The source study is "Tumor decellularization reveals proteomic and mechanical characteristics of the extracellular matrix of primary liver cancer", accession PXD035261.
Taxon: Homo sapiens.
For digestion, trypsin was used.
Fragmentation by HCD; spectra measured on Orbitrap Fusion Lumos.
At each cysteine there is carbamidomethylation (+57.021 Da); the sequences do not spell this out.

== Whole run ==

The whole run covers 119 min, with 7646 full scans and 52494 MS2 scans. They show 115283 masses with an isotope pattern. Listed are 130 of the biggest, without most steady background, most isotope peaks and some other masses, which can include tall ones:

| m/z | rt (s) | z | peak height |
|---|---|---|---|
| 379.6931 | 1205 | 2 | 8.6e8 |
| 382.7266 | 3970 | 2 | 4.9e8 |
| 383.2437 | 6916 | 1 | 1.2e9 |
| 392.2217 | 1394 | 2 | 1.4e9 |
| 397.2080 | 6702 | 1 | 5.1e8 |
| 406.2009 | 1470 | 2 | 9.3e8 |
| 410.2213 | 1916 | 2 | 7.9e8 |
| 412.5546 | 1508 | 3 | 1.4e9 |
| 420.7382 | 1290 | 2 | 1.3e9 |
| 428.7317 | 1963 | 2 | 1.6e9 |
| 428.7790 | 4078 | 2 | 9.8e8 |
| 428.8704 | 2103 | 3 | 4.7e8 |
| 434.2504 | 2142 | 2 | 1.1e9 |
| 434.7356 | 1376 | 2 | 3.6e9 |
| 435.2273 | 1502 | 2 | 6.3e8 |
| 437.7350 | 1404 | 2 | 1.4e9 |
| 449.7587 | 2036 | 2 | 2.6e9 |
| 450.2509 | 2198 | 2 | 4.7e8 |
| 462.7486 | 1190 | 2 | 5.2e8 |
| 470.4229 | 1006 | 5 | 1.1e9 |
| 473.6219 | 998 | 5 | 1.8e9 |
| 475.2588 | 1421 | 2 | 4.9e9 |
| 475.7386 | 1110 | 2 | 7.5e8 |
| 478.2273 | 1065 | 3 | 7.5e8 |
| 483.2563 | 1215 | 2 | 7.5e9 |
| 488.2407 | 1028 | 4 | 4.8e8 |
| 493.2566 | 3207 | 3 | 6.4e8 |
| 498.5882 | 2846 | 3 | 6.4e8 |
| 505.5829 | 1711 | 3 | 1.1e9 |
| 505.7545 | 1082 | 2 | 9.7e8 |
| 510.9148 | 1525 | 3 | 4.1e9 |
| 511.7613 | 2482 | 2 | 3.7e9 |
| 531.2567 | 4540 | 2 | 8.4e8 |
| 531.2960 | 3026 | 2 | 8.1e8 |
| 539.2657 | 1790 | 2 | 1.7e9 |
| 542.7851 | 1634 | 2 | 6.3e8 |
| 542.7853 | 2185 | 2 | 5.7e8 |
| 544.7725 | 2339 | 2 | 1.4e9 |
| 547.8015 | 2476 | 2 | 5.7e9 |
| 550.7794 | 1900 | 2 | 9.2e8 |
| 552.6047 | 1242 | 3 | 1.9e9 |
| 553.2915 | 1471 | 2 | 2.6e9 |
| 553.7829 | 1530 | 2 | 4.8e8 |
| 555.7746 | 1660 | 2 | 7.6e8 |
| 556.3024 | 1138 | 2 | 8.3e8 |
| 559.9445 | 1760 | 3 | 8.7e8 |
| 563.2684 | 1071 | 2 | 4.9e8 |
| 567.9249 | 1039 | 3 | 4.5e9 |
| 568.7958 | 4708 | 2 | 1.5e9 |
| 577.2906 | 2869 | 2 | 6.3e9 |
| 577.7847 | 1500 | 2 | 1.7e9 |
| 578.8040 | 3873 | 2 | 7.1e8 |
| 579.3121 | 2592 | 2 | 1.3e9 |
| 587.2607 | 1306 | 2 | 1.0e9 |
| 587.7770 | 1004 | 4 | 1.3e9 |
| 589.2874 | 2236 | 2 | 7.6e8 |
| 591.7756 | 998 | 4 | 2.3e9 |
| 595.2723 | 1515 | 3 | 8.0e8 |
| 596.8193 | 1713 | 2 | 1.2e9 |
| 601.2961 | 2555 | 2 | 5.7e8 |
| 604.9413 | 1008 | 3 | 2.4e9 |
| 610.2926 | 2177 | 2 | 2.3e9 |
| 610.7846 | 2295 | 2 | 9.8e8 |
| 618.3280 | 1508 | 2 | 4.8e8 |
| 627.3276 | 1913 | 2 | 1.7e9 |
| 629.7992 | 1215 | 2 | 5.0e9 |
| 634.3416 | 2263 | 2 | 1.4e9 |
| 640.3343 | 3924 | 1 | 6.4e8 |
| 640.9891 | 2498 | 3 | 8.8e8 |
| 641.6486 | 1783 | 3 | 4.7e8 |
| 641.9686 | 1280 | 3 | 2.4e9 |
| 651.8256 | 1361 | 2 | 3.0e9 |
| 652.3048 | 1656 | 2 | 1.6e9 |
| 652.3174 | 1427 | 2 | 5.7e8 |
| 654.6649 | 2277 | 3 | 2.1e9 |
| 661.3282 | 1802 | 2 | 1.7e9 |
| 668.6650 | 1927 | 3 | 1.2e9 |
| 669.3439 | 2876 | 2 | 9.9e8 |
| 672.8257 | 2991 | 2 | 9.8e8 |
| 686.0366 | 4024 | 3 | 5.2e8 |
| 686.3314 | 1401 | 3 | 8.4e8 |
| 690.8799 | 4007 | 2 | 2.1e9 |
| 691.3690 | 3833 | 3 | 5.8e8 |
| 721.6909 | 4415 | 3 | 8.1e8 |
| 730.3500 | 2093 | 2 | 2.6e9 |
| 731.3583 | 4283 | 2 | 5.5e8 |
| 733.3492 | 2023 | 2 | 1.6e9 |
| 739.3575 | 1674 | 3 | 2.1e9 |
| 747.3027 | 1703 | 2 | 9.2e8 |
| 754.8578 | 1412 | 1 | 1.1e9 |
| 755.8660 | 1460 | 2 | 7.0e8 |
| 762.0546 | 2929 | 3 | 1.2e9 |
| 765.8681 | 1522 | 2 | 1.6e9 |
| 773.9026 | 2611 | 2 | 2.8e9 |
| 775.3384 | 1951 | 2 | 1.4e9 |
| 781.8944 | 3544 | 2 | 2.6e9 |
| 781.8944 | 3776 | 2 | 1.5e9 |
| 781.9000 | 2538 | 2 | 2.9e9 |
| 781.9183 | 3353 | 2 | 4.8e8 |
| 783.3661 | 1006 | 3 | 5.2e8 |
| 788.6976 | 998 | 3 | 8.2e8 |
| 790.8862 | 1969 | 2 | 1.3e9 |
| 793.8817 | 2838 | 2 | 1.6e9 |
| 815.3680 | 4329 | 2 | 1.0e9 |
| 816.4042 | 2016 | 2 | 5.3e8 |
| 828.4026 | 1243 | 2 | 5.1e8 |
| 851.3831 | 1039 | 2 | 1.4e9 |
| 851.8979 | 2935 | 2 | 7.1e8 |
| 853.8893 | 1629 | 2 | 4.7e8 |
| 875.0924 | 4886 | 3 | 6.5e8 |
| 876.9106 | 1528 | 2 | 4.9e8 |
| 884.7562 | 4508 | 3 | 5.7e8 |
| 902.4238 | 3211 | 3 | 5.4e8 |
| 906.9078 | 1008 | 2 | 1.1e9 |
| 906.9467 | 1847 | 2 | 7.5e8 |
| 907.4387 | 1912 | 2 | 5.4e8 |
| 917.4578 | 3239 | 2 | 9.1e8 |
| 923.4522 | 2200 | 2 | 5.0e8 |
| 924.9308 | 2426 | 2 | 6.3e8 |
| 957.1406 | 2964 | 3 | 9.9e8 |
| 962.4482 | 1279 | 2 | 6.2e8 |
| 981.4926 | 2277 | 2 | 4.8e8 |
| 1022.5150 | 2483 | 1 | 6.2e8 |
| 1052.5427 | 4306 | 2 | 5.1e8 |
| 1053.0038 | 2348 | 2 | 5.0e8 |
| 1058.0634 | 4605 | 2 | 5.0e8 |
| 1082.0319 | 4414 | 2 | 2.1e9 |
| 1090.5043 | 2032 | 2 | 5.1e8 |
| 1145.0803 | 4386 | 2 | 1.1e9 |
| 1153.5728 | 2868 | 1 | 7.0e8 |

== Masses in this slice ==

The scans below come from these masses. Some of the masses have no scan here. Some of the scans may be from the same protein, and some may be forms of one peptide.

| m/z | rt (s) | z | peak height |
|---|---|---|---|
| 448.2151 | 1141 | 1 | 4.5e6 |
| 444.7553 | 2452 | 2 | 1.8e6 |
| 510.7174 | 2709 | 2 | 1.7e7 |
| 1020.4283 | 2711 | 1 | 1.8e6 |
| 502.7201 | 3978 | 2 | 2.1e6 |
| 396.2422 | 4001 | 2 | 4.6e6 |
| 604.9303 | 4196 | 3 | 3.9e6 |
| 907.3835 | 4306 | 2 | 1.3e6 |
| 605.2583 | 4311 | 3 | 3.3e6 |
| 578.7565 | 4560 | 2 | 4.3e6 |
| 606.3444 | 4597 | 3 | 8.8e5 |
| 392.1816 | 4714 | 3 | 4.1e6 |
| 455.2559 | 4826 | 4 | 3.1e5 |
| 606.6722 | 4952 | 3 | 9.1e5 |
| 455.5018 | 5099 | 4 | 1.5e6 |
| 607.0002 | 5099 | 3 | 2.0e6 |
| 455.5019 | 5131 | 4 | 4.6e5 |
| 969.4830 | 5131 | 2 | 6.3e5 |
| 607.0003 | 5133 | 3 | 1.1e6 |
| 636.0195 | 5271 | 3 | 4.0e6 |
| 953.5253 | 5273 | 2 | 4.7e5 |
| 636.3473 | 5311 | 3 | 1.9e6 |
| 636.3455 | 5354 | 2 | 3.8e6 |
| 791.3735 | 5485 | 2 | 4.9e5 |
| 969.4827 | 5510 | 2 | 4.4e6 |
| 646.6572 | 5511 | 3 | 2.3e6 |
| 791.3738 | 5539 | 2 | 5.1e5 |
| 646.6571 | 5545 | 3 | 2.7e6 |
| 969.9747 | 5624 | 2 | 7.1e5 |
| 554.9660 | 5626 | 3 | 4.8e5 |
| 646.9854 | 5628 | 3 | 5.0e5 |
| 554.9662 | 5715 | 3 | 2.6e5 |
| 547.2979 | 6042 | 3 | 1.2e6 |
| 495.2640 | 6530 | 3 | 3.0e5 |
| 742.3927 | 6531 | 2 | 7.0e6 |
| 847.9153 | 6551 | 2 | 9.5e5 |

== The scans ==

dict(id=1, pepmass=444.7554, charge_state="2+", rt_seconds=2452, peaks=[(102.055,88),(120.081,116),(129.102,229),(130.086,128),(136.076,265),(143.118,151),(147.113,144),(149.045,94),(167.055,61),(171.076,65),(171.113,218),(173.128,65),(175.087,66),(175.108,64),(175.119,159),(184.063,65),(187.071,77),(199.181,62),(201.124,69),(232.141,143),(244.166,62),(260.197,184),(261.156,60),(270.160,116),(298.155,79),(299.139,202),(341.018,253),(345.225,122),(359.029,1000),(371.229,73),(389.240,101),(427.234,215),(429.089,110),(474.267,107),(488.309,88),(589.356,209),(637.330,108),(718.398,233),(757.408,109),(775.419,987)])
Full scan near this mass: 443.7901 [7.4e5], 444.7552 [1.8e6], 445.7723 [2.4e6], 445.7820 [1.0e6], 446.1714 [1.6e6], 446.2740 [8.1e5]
Proposed sequence: LGETVELK (very high)
From: T-cell surface glycoprotein CD8 alpha chain (CD8A, P01732)
Fragment annotation:
imm(E) 102.055
y1-H2O 129.102
y1-NH3 130.086
a2 143.118
y1 147.113
b2 171.113
y2 260.197
y3-H2O 371.229
y3 389.240
y4 488.309
y5 589.356
y6 718.398
y7-H2O 757.408
y7 775.419

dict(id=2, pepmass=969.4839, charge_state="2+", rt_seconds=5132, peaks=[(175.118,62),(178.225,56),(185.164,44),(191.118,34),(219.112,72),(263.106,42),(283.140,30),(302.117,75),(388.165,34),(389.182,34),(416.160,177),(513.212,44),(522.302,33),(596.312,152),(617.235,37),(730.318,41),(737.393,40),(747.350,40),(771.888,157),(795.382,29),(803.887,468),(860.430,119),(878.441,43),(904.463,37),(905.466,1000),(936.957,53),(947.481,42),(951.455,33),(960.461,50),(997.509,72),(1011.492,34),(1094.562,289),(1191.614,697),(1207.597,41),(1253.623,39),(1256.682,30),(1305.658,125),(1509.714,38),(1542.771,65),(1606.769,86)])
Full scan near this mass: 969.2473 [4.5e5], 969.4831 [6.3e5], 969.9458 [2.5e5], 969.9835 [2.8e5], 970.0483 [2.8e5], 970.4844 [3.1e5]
Proposed sequence: AFLPGM(+15.99)NPPPYSQFLSR (very high)
From: Fibroblast growth factor 23 (FGF23, Q9GZV9)
Fragment annotation:
y1 175.118
a2 191.118
b2 219.112
int PGM(+15.99) 302.117
int PGM(+15.99)N 416.160
int PGM(+15.99)NP 513.212
y4 522.302
y10²⁺ 596.312
b7-NH3 730.318
y6 737.393
b7 747.350
y14-CH4SO²⁺ 771.888
y14²⁺ 803.887
y15²⁺ 860.430
y8 997.509
y9 1094.562
y10 1191.614
y11 1305.658
y13 1509.714
y14-CH4SO 1542.771
y14 1606.769

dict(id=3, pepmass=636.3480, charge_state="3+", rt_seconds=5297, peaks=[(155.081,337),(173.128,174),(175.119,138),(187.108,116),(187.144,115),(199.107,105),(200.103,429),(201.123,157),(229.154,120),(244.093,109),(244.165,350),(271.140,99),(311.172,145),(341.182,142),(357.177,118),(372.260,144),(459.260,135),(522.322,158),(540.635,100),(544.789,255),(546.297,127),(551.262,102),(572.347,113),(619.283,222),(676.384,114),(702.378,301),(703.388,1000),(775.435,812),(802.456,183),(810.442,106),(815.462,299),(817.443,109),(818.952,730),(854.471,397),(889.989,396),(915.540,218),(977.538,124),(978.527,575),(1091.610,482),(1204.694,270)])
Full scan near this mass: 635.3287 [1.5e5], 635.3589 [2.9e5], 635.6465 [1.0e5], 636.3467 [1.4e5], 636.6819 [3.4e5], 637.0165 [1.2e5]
Proposed sequence: GAAASPTFLLYLSQN(+0.98)KPK (moderate); GAAASPTFLLYLSQ(+0.98)NKPK (very low)
The peaks do not settle the modification site.
From: T-cell surface glycoprotein CD8 alpha chain (CD8A, P01732)
Fragment annotation (top candidate):
int LS-CO 173.128
int PT 199.107
b3 200.103
int LS 201.123
int QN(+0.98) 244.093
y2 244.165
b4 271.140
int N(+0.98)KP 341.182
int ASPT 357.177
y3 372.260
int PTFL 459.260
int PTFLL 572.347
y11²⁺ 676.384
y6 702.378
y13²⁺ 775.435
y14-NH3²⁺ 810.442
y7 815.462
y14²⁺ 818.952
y15²⁺ 854.471
y16²⁺ 889.989
y8 978.527
y9 1091.610
y10 1204.694

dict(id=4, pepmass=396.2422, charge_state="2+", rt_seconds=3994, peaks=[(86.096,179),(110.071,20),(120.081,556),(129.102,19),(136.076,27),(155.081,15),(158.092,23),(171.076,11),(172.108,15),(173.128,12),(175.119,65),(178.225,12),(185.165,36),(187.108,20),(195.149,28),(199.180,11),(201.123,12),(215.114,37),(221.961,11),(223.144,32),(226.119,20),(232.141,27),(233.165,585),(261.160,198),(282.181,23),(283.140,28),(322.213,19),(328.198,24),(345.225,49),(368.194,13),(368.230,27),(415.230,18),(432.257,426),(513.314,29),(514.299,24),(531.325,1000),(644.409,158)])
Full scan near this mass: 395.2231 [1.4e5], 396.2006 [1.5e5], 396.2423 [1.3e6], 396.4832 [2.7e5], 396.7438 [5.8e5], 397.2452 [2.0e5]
Proposed sequence: FLVSLGR (very high)
From: Fibroblast growth factor 23 (FGF23, Q9GZV9)
Fragment annotation:
imm(L/I) 86.096
imm(F) 120.081
y1-NH3 158.092
int SL-CO 173.128
y1 175.119
int VS 187.108
int SL 201.123
y2-NH3 215.114
y2 232.141
a2 233.165
b2 261.160
y3-NH3 328.198
y3 345.225
y4-NH3 415.230
y4 432.257
y5-H2O 513.314
y5-NH3 514.299
y5 531.325
y6 644.409

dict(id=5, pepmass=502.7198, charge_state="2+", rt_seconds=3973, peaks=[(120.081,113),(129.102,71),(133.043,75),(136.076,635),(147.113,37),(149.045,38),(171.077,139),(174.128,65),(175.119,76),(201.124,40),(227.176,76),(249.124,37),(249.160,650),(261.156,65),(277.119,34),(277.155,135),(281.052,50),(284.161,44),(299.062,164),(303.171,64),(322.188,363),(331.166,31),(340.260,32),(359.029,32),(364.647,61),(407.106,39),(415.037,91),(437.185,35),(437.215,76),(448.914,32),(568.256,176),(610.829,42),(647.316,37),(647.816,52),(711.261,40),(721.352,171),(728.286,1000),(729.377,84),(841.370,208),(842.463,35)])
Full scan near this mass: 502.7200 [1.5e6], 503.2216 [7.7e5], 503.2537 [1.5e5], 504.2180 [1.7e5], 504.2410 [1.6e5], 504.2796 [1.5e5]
Proposed sequence: YLCMDFR (very high)
From: Fibroblast growth factor 23 (FGF23, Q9GZV9)
Fragment annotation:
imm(F) 120.081
imm(C(cam)) 133.043
imm(Y) 136.076
y1 175.119
a2 249.160
b2 277.155
y2 322.188
y5²⁺ 364.647
int CMD 407.106
b3 437.185
y3 437.215
y4 568.256
y5-NH3 711.261
y5 728.286
y6 841.370

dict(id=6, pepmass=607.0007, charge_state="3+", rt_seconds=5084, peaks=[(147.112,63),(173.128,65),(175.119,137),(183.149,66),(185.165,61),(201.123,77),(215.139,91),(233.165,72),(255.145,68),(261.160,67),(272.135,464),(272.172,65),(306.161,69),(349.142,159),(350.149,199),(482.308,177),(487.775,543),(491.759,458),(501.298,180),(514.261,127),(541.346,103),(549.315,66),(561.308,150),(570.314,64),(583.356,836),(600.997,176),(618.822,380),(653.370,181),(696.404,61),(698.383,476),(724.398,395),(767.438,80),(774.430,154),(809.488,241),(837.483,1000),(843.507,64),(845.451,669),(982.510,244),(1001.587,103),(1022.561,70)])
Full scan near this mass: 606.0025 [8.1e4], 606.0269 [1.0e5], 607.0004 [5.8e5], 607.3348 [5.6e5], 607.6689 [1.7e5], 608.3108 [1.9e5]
Proposed sequence: RN(+0.98)EIPLIHFN(+0.98)TPIPR (very high)
From: Fibroblast growth factor 23 (FGF23, Q9GZV9)
Fragment annotation:
y1 175.119
y2-NH3 255.145
b2 272.135
y2 272.172
b5²⁺ 306.161
y4 482.308
b8²⁺ 487.775
y8²⁺ 491.759
b4 514.261
b9²⁺ 561.308
y5 583.356
precursor-H2O³⁺ 600.997
b10²⁺ 618.822
y11²⁺ 653.370
a6 696.404
y6 698.383
b6 724.398
a7 809.488
b7 837.483
y7 845.451
y8 982.510

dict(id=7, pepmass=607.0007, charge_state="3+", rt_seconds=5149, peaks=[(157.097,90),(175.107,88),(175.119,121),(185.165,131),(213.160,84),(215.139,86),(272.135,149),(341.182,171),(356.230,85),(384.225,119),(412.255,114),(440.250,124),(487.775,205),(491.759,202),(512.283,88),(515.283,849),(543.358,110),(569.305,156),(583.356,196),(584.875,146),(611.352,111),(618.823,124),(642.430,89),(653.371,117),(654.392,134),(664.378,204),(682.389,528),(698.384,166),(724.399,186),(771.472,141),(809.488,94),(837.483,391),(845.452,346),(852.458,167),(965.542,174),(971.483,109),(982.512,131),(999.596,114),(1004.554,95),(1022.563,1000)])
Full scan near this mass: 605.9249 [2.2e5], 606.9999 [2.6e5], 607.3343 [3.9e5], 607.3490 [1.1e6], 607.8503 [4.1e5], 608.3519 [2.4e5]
The same precursor as scan 6. The peaks in common include that scan's b10²⁺, y1, y5, y6, y7, y8, y8²⁺ and y11²⁺.
Proposed sequence: RN(+0.98)EIPLIHFN(+0.98)TPIPR (very high)
From: Fibroblast growth factor 23 (FGF23, Q9GZV9)
Fragment annotation:
y1 175.119
b2 272.135
y6-NH3²⁺ 341.182
b8²⁺ 487.775
y8²⁺ 491.759
y5 583.356
b10²⁺ 618.823
y11²⁺ 653.371
y6 698.384
b6 724.399
a7 809.488
b7 837.483
y7 845.452
y8 982.512

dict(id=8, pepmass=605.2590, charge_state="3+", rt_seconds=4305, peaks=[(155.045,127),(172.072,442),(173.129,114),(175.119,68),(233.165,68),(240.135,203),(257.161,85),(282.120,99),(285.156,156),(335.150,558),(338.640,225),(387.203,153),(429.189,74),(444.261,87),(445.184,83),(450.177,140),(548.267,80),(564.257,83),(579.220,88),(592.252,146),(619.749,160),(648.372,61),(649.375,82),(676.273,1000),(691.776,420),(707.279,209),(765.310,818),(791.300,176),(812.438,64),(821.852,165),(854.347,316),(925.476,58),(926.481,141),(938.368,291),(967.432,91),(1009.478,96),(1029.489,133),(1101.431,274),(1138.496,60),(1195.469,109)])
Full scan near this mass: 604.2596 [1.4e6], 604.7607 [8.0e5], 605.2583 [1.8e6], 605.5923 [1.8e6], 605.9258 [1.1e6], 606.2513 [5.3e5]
Proposed sequence: GNIFGSHYFDPEN(+0.98)CR (very high)
From: Fibroblast growth factor 23 (FGF23, Q9GZV9)
Fragment annotation:
b2-NH3 155.045
b2 172.072
y1 175.119
a3 257.161
int GSH 282.120
b3 285.156
y2 335.150
y5²⁺ 338.640
int FGSH 429.189
int GSHY 445.184
y3 450.177
y4 579.220
y9²⁺ 619.749
y5 676.273
y11²⁺ 691.776
y12²⁺ 765.310
y6 791.300
y13²⁺ 821.852
y7 938.368
y8 1101.431
b10 1138.496

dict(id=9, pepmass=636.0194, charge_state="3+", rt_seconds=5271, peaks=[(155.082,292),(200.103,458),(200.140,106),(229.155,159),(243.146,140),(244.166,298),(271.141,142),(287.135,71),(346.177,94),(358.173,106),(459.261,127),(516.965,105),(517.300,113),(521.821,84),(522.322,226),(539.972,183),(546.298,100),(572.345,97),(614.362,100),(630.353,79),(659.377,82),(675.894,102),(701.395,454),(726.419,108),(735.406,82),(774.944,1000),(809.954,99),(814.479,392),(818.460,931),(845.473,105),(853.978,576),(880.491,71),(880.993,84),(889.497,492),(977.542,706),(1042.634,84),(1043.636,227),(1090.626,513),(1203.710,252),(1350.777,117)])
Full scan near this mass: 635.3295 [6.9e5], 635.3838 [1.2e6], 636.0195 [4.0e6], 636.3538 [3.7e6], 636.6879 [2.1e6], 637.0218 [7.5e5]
Proposed sequence: GAAASPTFLLYLSQNKPK (very high)
From: T-cell surface glycoprotein CD8 alpha chain (CD8A, P01732)
Fragment annotation:
b3 200.103
a4 243.146
y2 244.166
b4 271.141
int PTF 346.177
b5 358.173
int PTFL 459.261
int PTFLL 572.345
y5 614.362
y11²⁺ 675.894
y6 701.395
y12²⁺ 726.419
int PTFLLY 735.406
y13²⁺ 774.944
y14-NH3²⁺ 809.954
y7 814.479
y14²⁺ 818.460
y15²⁺ 853.978
y16-H2O²⁺ 880.491
y16-H2O²⁺ isotope 880.993
y16²⁺ 889.497
y8 977.542
y9 1090.626
y10 1203.710
y11 1350.777

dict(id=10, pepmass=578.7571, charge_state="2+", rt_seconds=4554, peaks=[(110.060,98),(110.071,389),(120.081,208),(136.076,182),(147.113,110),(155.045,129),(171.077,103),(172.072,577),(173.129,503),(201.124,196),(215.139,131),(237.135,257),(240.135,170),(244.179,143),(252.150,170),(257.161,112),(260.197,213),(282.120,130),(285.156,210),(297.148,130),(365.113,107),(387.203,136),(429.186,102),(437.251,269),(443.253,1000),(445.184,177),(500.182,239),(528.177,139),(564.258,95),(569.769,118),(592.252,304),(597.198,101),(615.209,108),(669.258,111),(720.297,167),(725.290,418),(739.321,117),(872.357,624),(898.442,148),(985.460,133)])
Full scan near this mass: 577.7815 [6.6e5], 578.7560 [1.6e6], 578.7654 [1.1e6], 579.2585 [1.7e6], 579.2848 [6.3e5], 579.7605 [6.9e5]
Proposed sequence: GNIFGSHYFD (moderate)
From: Fibroblast growth factor 23 (FGF23, Q9GZV9), if the peptide is right
Fragment annotation:
imm(H) 110.071
imm(F) 120.081
imm(Y) 136.076
b2-NH3 155.045
b2 172.072
a3 257.161
int GSH 282.120
b3 285.156
int FGSH 429.186
int GSHY 445.184
y6 725.290
y7 872.357

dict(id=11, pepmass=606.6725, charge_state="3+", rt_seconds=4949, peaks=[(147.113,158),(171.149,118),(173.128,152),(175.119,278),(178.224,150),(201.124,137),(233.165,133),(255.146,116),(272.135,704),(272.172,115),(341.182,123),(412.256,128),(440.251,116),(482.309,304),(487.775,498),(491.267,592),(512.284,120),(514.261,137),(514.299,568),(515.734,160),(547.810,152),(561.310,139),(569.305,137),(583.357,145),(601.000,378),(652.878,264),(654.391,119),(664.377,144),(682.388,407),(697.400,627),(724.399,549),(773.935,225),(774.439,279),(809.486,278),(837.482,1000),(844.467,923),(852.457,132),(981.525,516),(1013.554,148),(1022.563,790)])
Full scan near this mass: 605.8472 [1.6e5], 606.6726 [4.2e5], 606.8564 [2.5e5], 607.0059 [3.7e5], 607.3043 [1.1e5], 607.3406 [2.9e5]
Compared with scan 6, this peptide measures about 0.98 Da lighter. Shared peaks include scan 6's b6, b7, b8²⁺, b9²⁺, y1, y2, y4 and y5. Shifted by that mass, divided by the ion's charge: that scan's y6 to 697.400, y7 to 844.467, y8 to 981.525, y8²⁺ to 491.267, y11²⁺ to 652.878.
Proposed sequence: RN(+0.98)EIPLIHFNTPIPR (very high)
From: Fibroblast growth factor 23 (FGF23, Q9GZV9)
Fragment annotation:
y1 175.119
y2-NH3 255.146
b2 272.135
y2 272.172
y4 482.309
b8²⁺ 487.775
y8²⁺ 491.267
b4 514.261
y9²⁺ 547.810
b9²⁺ 561.310
y5 583.357
precursor-NH3³⁺ 601.000
y11²⁺ 652.878
y6 697.400
b6 724.399
a7 809.486
b7 837.482
y7 844.467
y8 981.525

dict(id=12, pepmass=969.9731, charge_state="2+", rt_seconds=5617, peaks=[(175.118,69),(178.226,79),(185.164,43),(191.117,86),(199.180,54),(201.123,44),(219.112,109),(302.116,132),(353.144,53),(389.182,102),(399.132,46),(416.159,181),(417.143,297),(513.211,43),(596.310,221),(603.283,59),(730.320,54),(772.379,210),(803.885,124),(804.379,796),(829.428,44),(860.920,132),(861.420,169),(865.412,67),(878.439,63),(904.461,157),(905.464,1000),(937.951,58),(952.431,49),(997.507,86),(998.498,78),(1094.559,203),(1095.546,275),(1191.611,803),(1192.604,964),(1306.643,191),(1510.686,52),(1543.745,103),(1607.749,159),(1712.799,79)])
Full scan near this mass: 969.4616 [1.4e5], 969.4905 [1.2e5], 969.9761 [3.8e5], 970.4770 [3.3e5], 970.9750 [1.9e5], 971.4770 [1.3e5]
Compared with scan 2, this peptide measures about 0.98 Da heavier. The peaks in common include that scan's b2, y1, y8, y9, y10 and y10²⁺. Moved by the same mass, divided by the ion's charge: scan 2's y11 to 1306.643, y13 to 1510.686, y14 to 1607.749, y14²⁺ to 804.379, y15²⁺ to 860.920.
Proposed sequence: AFLPGM(+15.99)N(+0.98)PPPYSQFLSR (high)
From: Fibroblast growth factor 23 (FGF23, Q9GZV9)
Fragment annotation:
y1 175.118
a2 191.117
b2 219.112
int PGM(+15.99) 302.116
int PGM(+15.99)N(+0.98) 417.143
y10²⁺ 596.310
b7-H2O 730.320
y14-CH4SO²⁺ 772.379
y14²⁺ 804.379
y15²⁺ 860.920
y15²⁺ isotope 861.420
b9-CH4SO 878.439
y8 997.507
y9 1094.559
y10 1191.611
y11 1306.643
y13 1510.686
y14-CH4SO 1543.745
y14 1607.749

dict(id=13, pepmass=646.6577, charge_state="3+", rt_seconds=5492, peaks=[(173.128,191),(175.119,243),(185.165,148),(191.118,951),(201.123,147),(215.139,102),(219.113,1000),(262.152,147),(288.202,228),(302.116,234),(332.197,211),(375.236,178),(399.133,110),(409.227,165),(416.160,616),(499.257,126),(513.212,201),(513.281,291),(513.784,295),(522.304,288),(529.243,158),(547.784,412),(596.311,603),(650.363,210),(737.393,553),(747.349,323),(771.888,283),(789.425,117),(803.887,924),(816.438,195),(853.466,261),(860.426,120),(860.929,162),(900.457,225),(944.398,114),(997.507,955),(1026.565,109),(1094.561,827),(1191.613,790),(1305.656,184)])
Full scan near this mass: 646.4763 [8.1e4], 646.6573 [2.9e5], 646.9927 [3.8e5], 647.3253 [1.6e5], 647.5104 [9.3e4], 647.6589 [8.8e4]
Same neutral mass as scan 2, at another charge, but 6 min later. The peaks in common include that scan's y6, y8, y9, y10, y10²⁺, y11, y14²⁺ and y15²⁺.
Proposed sequence: AFLPGM(+15.99)NPPPYSQFLSR (very high)
From: Fibroblast growth factor 23 (FGF23, Q9GZV9)
Fragment annotation:
int LS-CO 173.128
y1 175.119
a2 191.118
int LS 201.123
b2 219.113
y2 262.152
int PGM(+15.99) 302.116
b3 332.197
y3 375.236
int PGM(+15.99)N 416.160
y8²⁺ 499.257
int PGM(+15.99)NP 513.212
y4 522.304
y9²⁺ 547.784
y10²⁺ 596.311
y5 650.363
y6 737.393
b7 747.349
y14-CH4SO²⁺ 771.888
y14²⁺ 803.887
y15²⁺ 860.426
y15²⁺ isotope 860.929
y7 900.457
y8 997.507
y9 1094.561
y10 1191.613
y11 1305.656

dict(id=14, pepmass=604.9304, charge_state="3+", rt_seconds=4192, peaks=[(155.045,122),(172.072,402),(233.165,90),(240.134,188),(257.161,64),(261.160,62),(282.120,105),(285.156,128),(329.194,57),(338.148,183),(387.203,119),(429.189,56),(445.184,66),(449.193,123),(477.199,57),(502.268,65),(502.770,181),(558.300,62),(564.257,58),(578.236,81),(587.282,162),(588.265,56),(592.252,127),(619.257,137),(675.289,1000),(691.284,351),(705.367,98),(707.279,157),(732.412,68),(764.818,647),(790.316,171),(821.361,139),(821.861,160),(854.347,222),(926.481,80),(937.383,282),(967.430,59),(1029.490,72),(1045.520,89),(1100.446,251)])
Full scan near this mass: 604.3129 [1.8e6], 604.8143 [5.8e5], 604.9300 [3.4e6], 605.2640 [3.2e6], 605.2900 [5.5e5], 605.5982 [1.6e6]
Relative to scan 8, this peptide measures about 0.99 Da lighter. The peaks in common include that scan's b2 and b3. Moved by the same mass, divided by the ion's charge: scan 8's y3 to 449.193, y4 to 578.236, y5 to 675.289, y5²⁺ to 338.148, y6 to 790.316.
Proposed sequence: GNIFGSHYFDPENCR (very high)
From: Fibroblast growth factor 23 (FGF23, Q9GZV9)
Fragment annotation:
b2-NH3 155.045
b2 172.072
int IF-CO 233.165
a3 257.161
int IF 261.160
int GSH 282.120
b3 285.156
y5²⁺ 338.148
int FGSH 429.189
int GSHY 445.184
y3 449.193
y4 578.236
y9²⁺ 619.257
y5 675.289
y11²⁺ 691.284
y12²⁺ 764.818
y6 790.316
y13²⁺ 821.361
y13²⁺ isotope 821.861
y7 937.383
y8 1100.446

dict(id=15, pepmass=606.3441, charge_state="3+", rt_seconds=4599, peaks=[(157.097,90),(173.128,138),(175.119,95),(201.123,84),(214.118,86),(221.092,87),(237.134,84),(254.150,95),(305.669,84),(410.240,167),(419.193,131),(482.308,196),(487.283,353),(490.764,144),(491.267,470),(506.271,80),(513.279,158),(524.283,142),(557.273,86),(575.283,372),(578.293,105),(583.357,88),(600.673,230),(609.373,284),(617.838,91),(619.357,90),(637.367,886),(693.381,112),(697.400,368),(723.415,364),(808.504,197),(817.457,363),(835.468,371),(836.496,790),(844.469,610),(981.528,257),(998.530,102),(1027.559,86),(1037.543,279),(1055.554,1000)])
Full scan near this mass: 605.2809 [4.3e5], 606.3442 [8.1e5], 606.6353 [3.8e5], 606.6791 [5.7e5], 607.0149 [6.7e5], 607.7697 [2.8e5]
Compared with scan 11, the neutral mass is about 0.99 Da lighter. Shared peaks include scan 11's y1, y4, y5, y6, y7, y8 and y8²⁺. Moved by the same mass, divided by the ion's charge: scan 11's b4 to 513.279, b6 to 723.415, b7 to 836.496, b8²⁺ to 487.283.
Proposed sequence: RNEIPLIHFNTPIPR (very high)
From: Fibroblast growth factor 23 (FGF23, Q9GZV9)
Fragment annotation:
y1 175.119
b5²⁺ 305.669
b7-NH3²⁺ 410.240
y4 482.308
b8²⁺ 487.283
y8²⁺ 491.267
b4 513.279
y5 583.357
precursor-NH3³⁺ 600.673
b10²⁺ 617.838
y6 697.400
b6 723.415
a7 808.504
b7 836.496
y7 844.469
y8 981.528

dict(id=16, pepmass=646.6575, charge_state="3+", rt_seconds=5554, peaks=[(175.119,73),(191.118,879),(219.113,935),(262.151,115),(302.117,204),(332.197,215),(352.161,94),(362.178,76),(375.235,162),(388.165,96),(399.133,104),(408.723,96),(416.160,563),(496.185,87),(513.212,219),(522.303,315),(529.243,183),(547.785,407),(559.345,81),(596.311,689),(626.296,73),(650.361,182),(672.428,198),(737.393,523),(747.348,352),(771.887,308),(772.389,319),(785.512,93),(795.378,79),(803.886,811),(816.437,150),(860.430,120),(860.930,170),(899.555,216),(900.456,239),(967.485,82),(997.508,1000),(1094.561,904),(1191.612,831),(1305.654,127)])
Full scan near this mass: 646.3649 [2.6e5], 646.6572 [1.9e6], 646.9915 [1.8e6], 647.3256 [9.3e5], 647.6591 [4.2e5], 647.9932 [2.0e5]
The same precursor as scan 13. Shared peaks include scan 13's y8, y9, y9²⁺, y10, y10²⁺, y11, y14²⁺ and y15²⁺.
Proposed sequence: AFLPGM(+15.99)NPPPYSQFLSR (very high)
From: Fibroblast growth factor 23 (FGF23, Q9GZV9)
Fragment annotation:
y1 175.119
a2 191.118
b2 219.113
y2 262.151
int PGM(+15.99) 302.117
b3 332.197
y3 375.235
int PGM(+15.99)N 416.160
int PGM(+15.99)NP 513.212
y4 522.303
y9²⁺ 547.785
y10²⁺ 596.311
y5 650.361
y6 737.393
b7 747.348
y14-CH4SO²⁺ 771.887
y14-CH4SO²⁺ isotope 772.389
y14-NH3²⁺ 795.378
y14²⁺ 803.886
y15²⁺ 860.430
y15²⁺ isotope 860.930
y7 900.456
y8 997.508
y9 1094.561
y10 1191.612
y11 1305.654

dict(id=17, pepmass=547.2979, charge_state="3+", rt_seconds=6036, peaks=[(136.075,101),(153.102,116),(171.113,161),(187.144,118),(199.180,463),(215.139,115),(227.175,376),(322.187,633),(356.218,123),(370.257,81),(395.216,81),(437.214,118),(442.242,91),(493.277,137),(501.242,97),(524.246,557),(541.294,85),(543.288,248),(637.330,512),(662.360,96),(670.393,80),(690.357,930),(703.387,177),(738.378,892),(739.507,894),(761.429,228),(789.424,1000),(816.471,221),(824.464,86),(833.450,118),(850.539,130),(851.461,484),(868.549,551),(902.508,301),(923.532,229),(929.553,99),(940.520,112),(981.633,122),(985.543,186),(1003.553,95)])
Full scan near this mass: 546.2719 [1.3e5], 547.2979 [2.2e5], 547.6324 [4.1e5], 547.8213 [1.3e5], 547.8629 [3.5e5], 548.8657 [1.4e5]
Proposed sequence: RLGDTFVLTLSDFR (very high)
From: T-cell surface glycoprotein CD8 alpha chain (CD8A, P01732)
Fragment annotation:
int LG 171.113
int LT-CO 187.144
int LT 215.139
y2 322.187
b7²⁺ 395.216
y3 437.214
b4 442.242
b9-H2O²⁺ 493.277
y4 524.246
precursor-H2O³⁺ 541.294
b5 543.288
y5 637.330
a6 662.360
b6 690.357
y6 738.378
a7 761.429
b7 789.424
y7-H2O 833.450
y7 851.461
b8 902.508
b9-H2O 985.543
b9 1003.553

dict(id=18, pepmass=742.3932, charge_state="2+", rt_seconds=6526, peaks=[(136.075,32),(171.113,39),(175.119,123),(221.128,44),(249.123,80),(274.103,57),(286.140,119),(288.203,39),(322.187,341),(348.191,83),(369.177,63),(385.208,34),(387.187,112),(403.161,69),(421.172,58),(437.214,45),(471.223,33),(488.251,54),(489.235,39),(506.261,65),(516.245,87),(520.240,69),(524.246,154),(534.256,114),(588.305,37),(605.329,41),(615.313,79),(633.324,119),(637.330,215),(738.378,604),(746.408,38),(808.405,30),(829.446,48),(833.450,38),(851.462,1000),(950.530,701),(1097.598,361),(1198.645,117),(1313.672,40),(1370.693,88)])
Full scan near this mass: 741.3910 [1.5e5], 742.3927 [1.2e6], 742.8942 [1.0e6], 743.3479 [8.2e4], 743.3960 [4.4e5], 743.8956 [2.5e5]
Against scan 17, this peptide measures about 156.10 Da lighter. The peaks in common include scan 17's y2, y3, y4, y5, y6 and y7. Shifted by that mass: scan 17's b4 to 286.140 (b3 here), b5 to 387.187 (b4 here), b6 to 534.256 (b5 here), b7 to 633.324 (b6 here), b8 to 746.408 (b7 here).
Proposed sequence: LGDTFVLTLSDFR (very high)
From: T-cell surface glycoprotein CD8 alpha chain (CD8A, P01732)
Fragment annotation:
b2 171.113
y1 175.119
int TF-CO 221.128
int TF 249.123
int GDT 274.103
b3 286.140
y2 322.187
int TFV 348.191
b4-H2O 369.177
b4 387.187
int GDTF 421.172
y3 437.214
a5 506.261
b5-H2O 516.245
y4 524.246
b5 534.256
a6 605.329
b6-H2O 615.313
b6 633.324
y5 637.330
y6 738.378
b7 746.408
b8-H2O 829.446
y7-H2O 833.450
y7 851.462
y8 950.530
y9 1097.598
y10 1198.645
y11 1313.672
y12 1370.693

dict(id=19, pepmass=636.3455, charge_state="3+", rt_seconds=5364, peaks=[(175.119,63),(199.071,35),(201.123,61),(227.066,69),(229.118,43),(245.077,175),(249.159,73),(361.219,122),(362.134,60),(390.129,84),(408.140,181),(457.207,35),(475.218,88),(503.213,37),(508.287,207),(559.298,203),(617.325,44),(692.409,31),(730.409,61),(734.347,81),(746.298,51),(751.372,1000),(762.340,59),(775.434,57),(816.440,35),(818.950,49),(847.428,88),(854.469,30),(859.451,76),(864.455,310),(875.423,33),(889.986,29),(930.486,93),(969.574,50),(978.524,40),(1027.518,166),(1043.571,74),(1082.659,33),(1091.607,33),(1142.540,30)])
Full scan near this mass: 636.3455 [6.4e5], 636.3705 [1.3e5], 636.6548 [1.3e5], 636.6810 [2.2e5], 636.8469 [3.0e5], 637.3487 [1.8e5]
Proposed sequence: GAAASPTFLLYLSQN(+0.98)KPK (low); GAAASPTFLLYLSQ(+0.98)NKPK (low)
The peaks do not settle the modification site.
From: T-cell surface glycoprotein CD8 alpha chain (CD8A, P01732), if the peptide is right
Fragment annotation (top candidate):
y13²⁺ 775.434
y14²⁺ 818.950
y15²⁺ 854.469
y16²⁺ 889.986
y8 978.524
y9 1091.607

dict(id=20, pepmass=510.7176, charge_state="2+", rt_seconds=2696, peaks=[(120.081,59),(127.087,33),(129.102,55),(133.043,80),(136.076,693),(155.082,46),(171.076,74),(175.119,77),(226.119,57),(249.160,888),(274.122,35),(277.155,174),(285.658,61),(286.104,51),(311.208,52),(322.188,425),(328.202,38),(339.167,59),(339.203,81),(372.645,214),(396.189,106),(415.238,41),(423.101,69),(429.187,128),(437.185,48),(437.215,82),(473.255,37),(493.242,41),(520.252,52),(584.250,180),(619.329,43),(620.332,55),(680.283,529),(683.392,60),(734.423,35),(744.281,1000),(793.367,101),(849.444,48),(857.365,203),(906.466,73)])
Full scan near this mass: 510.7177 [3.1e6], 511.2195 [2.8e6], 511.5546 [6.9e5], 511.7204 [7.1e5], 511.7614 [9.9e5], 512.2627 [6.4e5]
Compared with scan 5, this peptide measures about 16.00 Da heavier. The peaks in common include scan 5's b2, b3, y1, y2 and y3. Shifted by that mass, divided by the ion's charge: that scan's y4 to 584.250, y5 to 744.281, y5²⁺ to 372.645, y6 to 857.365.
Proposed sequence: YLCM(+15.99)DFR (very high)
From: Fibroblast growth factor 23 (FGF23, Q9GZV9)
Fragment annotation:
imm(F) 120.081
imm(C(cam)) 133.043
imm(Y) 136.076
y1 175.119
a2 249.160
int LC 274.122
b2 277.155
y2 322.188
y5²⁺ 372.645
int CM(+15.99)D 423.101
y6²⁺ 429.187
b3 437.185
y3 437.215
y4-CH4SO 520.252
y4 584.250
y5-CH4SO 680.283
y5 744.281
y6-CH4SO 793.367
y6 857.365

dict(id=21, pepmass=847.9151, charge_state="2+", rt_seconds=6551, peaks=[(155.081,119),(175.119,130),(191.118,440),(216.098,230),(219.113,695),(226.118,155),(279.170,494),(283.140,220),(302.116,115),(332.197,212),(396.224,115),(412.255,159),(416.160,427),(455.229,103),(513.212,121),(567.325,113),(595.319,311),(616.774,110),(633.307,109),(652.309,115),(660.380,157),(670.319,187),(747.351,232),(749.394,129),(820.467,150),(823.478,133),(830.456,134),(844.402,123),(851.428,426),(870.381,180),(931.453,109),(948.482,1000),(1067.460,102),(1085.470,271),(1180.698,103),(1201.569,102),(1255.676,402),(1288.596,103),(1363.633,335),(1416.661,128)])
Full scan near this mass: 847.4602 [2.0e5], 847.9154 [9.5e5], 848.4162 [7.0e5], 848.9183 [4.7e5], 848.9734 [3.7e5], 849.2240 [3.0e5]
Compared with scan 16, the neutral mass is about 243.14 Da lighter. Shared peaks include that scan's b2, b3 and b7. Shifted by that mass: that scan's y4 to 279.170 (y2 here), y9 to 851.428 (y7 here), y10 to 948.482 (y8 here).
Proposed sequence: AFLP(+15.99)GMNPPPYSQFL (high); AFLPGM(+15.99)NPPPYSQFL (very low)
The peaks do not settle the modification site.
From: Fibroblast growth factor 23 (FGF23, Q9GZV9)
Fragment annotation (top candidate):
a2 191.118
int SQ 216.098
b2 219.113
y2 279.170
int P(+15.99)GM 302.116
b3 332.197
int P(+15.99)GMN 416.160
int PPPY 455.229
int P(+15.99)GMNP 513.212
b6 633.307
int PPPYSQ 670.319
b7 747.351
b8 844.402
y7 851.428
y8-NH3 931.453
y8 948.482
b11 1201.569
b12 1288.596
y12 1363.633
b13 1416.661

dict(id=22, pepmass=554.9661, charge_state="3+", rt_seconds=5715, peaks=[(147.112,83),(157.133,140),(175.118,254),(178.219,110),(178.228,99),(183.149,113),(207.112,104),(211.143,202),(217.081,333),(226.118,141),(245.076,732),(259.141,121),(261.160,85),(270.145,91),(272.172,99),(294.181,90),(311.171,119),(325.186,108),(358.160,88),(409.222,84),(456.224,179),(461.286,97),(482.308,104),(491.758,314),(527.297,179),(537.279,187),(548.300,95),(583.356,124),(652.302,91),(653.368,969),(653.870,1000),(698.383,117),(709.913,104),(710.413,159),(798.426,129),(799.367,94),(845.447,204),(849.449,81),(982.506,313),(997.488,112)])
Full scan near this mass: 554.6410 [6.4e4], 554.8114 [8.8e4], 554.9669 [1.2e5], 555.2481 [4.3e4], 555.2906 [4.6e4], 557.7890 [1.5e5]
Relative to scan 11, the neutral mass is about 155.12 Da lighter. The peaks in common include scan 11's y1, y2, y4 and y5.
Proposed sequence: N(+0.98)EIPLIHFN(+0.98)TPIPR (very high)
From: Fibroblast growth factor 23 (FGF23, Q9GZV9)
Fragment annotation:
y1 175.118
int IP-CO 183.149
int IP 211.143
a2 217.081
b2 245.076
y2 272.172
b3 358.160
int PLIH 461.286
y4 482.308
y8²⁺ 491.758
y9²⁺ 548.300
y5 583.356
y11²⁺ 653.368
y11²⁺ isotope 653.870
y6 698.383
y12²⁺ 709.913
y12²⁺ isotope 710.413
y7 845.447
y8 982.506

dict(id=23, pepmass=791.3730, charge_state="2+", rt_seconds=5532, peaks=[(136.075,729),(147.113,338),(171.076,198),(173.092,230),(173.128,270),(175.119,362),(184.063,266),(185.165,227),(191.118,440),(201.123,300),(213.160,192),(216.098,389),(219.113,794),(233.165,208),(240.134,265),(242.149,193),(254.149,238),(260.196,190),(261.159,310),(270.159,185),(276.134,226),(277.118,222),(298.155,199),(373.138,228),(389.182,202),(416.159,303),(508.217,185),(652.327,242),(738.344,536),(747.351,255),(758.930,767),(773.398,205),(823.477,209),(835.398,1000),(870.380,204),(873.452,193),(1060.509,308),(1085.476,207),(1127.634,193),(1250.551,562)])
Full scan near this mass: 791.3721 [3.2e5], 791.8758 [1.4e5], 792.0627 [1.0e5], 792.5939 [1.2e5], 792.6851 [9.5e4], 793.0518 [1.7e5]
Compared with scan 21, this peptide measures about 113.08 Da lighter. Recurring here: that scan's b2 and b7. Shifted by that mass: scan 21's y7 to 738.344 (y6 here), y8 to 835.398 (y7 here), y12 to 1250.551 (y11 here).
Proposed sequence: AFLP(+15.99)GMNPPPYSQF (moderate); AFLPGM(+15.99)NPPPYSQF (very low)
The peaks do not settle the modification site.
From: Fibroblast growth factor 23 (FGF23, Q9GZV9), if the peptide is right
Fragment annotation (top candidate):
imm(Y) 136.075
a2 191.118
b2 219.113
y2-H2O 276.134
y2-NH3 277.118
int P(+15.99)GMN 416.159
y6 738.344
b7 747.351
y7 835.398
y11 1250.551

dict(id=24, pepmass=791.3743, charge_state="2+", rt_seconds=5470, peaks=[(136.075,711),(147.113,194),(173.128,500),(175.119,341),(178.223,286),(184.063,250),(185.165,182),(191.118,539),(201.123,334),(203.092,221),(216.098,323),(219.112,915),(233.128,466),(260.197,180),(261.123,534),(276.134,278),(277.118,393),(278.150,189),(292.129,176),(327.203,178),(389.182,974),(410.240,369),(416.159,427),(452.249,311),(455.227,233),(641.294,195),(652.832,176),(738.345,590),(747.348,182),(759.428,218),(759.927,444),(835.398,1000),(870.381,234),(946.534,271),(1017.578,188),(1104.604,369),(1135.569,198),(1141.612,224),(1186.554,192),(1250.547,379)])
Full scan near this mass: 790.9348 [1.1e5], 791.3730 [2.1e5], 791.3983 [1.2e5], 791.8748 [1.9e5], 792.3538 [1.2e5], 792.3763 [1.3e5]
Against scan 21, this peptide measures about 113.08 Da lighter. Shared peaks include scan 21's b2 and b7. Moved by the same mass: that scan's y7 to 738.345 (y6 here), y8 to 835.398 (y7 here), y12 to 1250.547 (y11 here).
Proposed sequence: AFLP(+15.99)GMNPPPYSQF (moderate); AFLPGM(+15.99)NPPPYSQF (very low)
The peaks do not settle the modification site.
From: Fibroblast growth factor 23 (FGF23, Q9GZV9)
Fragment annotation (top candidate):
imm(Y) 136.075
a2 191.118
b2 219.112
y2-H2O 276.134
y2-NH3 277.118
int P(+15.99)GMN 416.159
int PPPY 455.227
y5 641.294
y6 738.345
b7 747.348
y7 835.398
y11 1250.547

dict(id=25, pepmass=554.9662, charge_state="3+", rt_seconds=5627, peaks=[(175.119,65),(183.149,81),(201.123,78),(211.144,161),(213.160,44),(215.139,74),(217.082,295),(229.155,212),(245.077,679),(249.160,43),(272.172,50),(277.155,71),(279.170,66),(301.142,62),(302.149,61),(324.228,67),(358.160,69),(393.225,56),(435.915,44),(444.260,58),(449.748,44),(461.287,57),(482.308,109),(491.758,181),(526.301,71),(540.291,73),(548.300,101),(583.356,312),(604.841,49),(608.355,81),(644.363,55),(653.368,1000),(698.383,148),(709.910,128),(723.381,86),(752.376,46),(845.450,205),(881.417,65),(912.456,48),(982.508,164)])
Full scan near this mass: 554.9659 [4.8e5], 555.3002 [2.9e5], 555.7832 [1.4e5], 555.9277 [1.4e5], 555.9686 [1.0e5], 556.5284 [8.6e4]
Same precursor as scan 22. The peaks in common include that scan's y5, y6, y7, y8, y8²⁺, y9²⁺, y11²⁺ and y12²⁺.
Proposed sequence: N(+0.98)EIPLIHFN(+0.98)TPIPR (high)
From: Fibroblast growth factor 23 (FGF23, Q9GZV9)
Fragment annotation:
y1 175.119
int IP-CO 183.149
int IP 211.144
a2 217.082
b2 245.077
y2 272.172
int IPL 324.228
b3 358.160
y11³⁺ 435.915
int PLIH 461.287
y4 482.308
y8²⁺ 491.758
y9²⁺ 548.300
y5 583.356
y10²⁺ 604.841
int PLIHF 608.355
y11-H2O²⁺ 644.363
y11²⁺ 653.368
y6 698.383
y12²⁺ 709.910
int PLIHFN(+0.98) 723.381
y7 845.450
y8 982.508

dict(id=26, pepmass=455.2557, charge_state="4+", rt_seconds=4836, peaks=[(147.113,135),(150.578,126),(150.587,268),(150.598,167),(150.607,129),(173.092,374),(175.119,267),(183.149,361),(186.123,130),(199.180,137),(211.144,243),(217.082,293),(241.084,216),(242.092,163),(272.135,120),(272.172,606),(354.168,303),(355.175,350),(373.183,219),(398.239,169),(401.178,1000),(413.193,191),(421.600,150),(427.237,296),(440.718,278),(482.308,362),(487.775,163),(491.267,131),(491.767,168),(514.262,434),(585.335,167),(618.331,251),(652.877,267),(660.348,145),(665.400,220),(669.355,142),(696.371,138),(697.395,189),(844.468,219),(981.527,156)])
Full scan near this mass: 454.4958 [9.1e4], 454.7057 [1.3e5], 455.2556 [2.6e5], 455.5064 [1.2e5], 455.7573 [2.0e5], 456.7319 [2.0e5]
Same neutral mass as scan 11, in a different charge state, but 2 min earlier. Recurring here: scan 11's y1, y2, y4, y6, y7, y8, y8²⁺ and y11²⁺.
Proposed sequence: RN(+0.98)EIPLIHFNTPIPR (very high)
From: Fibroblast growth factor 23 (FGF23, Q9GZV9)
Fragment annotation:
y1 175.119
int IP-CO 183.149
int IP 211.144
b2 272.135
y2 272.172
a3 373.183
b3 401.178
y4 482.308
b8²⁺ 487.775
y8²⁺ 491.267
b4 514.262
b10²⁺ 618.331
y11²⁺ 652.877
y6 697.395
y7 844.468
y8 981.527

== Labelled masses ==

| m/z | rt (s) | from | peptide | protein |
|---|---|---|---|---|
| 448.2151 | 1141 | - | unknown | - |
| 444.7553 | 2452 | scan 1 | LGETVELK | CD8A |
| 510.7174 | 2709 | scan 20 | YLCM(+15.99)DFR | FGF23 |
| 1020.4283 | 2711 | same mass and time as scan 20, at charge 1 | YLCM(+15.99)DFR | FGF23 |
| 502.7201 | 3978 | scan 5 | YLCMDFR | FGF23 |
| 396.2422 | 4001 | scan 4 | FLVSLGR | FGF23 |
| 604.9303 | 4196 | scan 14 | GNIFGSHYFDPENCR | FGF23 |
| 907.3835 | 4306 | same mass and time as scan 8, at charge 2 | GNIFGSHYFDPEN(+0.98)CR | FGF23 |
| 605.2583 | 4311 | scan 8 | GNIFGSHYFDPEN(+0.98)CR | FGF23 |
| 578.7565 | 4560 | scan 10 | GNIFGSHYFD (uncertain) | FGF23, if the peptide is right |
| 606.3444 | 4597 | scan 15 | RNEIPLIHFNTPIPR | FGF23 |
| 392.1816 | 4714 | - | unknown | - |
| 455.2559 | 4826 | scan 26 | RN(+0.98)EIPLIHFNTPIPR | FGF23 |
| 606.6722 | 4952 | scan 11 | RN(+0.98)EIPLIHFNTPIPR | FGF23 |
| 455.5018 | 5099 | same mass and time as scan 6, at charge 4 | RN(+0.98)EIPLIHFN(+0.98)TPIPR | FGF23 |
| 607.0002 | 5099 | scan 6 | RN(+0.98)EIPLIHFN(+0.98)TPIPR | FGF23 |
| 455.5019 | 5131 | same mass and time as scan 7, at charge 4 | RN(+0.98)EIPLIHFN(+0.98)TPIPR | FGF23 |
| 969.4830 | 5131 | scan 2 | AFLPGM(+15.99)NPPPYSQFLSR | FGF23 |
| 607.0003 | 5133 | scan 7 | RN(+0.98)EIPLIHFN(+0.98)TPIPR | FGF23 |
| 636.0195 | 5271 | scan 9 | GAAASPTFLLYLSQNKPK | CD8A |
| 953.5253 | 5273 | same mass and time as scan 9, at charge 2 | GAAASPTFLLYLSQNKPK | CD8A |
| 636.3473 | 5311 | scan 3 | GAAASPTFLLYLSQN(+0.98)KPK (site uncertain) | CD8A |
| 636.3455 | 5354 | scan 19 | GAAASPTFLLYLSQN(+0.98)KPK (only a guess) | CD8A, if the peptide is right |
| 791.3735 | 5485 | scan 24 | AFLP(+15.99)GMNPPPYSQF (site uncertain) | FGF23 |
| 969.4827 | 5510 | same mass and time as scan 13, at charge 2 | AFLPGM(+15.99)NPPPYSQFLSR | FGF23 |
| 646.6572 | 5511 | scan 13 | AFLPGM(+15.99)NPPPYSQFLSR | FGF23 |
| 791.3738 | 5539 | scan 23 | AFLP(+15.99)GMNPPPYSQF (uncertain) | FGF23, if the peptide is right |
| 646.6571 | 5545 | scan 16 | AFLPGM(+15.99)NPPPYSQFLSR | FGF23 |
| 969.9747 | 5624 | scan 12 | AFLPGM(+15.99)N(+0.98)PPPYSQFLSR | FGF23 |
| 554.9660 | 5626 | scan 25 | N(+0.98)EIPLIHFN(+0.98)TPIPR | FGF23 |
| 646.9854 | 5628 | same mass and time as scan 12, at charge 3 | AFLPGM(+15.99)N(+0.98)PPPYSQFLSR | FGF23 |
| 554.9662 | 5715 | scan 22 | N(+0.98)EIPLIHFN(+0.98)TPIPR | FGF23 |
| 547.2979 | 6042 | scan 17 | RLGDTFVLTLSDFR | CD8A |
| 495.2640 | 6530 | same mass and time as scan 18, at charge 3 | LGDTFVLTLSDFR | CD8A |
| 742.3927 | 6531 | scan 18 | LGDTFVLTLSDFR | CD8A |
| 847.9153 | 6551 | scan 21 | AFLP(+15.99)GMNPPPYSQFL (site uncertain) | FGF23 |

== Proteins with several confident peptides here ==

- Scans 1, 3, 9, 17 and 18: 4 peptides of T-cell surface glycoprotein CD8 alpha chain (CD8A, P01732). These scans cover residues 35-42, 62-79 and 93-106 of its 235 residues. Scan 19 may belong here too.
- Scans 2, 4, 5, 6, 7, 8, 11, 12, 13, 14, 15, 16, 20, 21, 22, 24, 25 and 26: 8 peptides of Fibroblast growth factor 23 (FGF23, Q9GZV9). These scans cover residues 93-114, 134-140 and 144-175 of its 251 residues. Scans 10 and 23 may belong here too.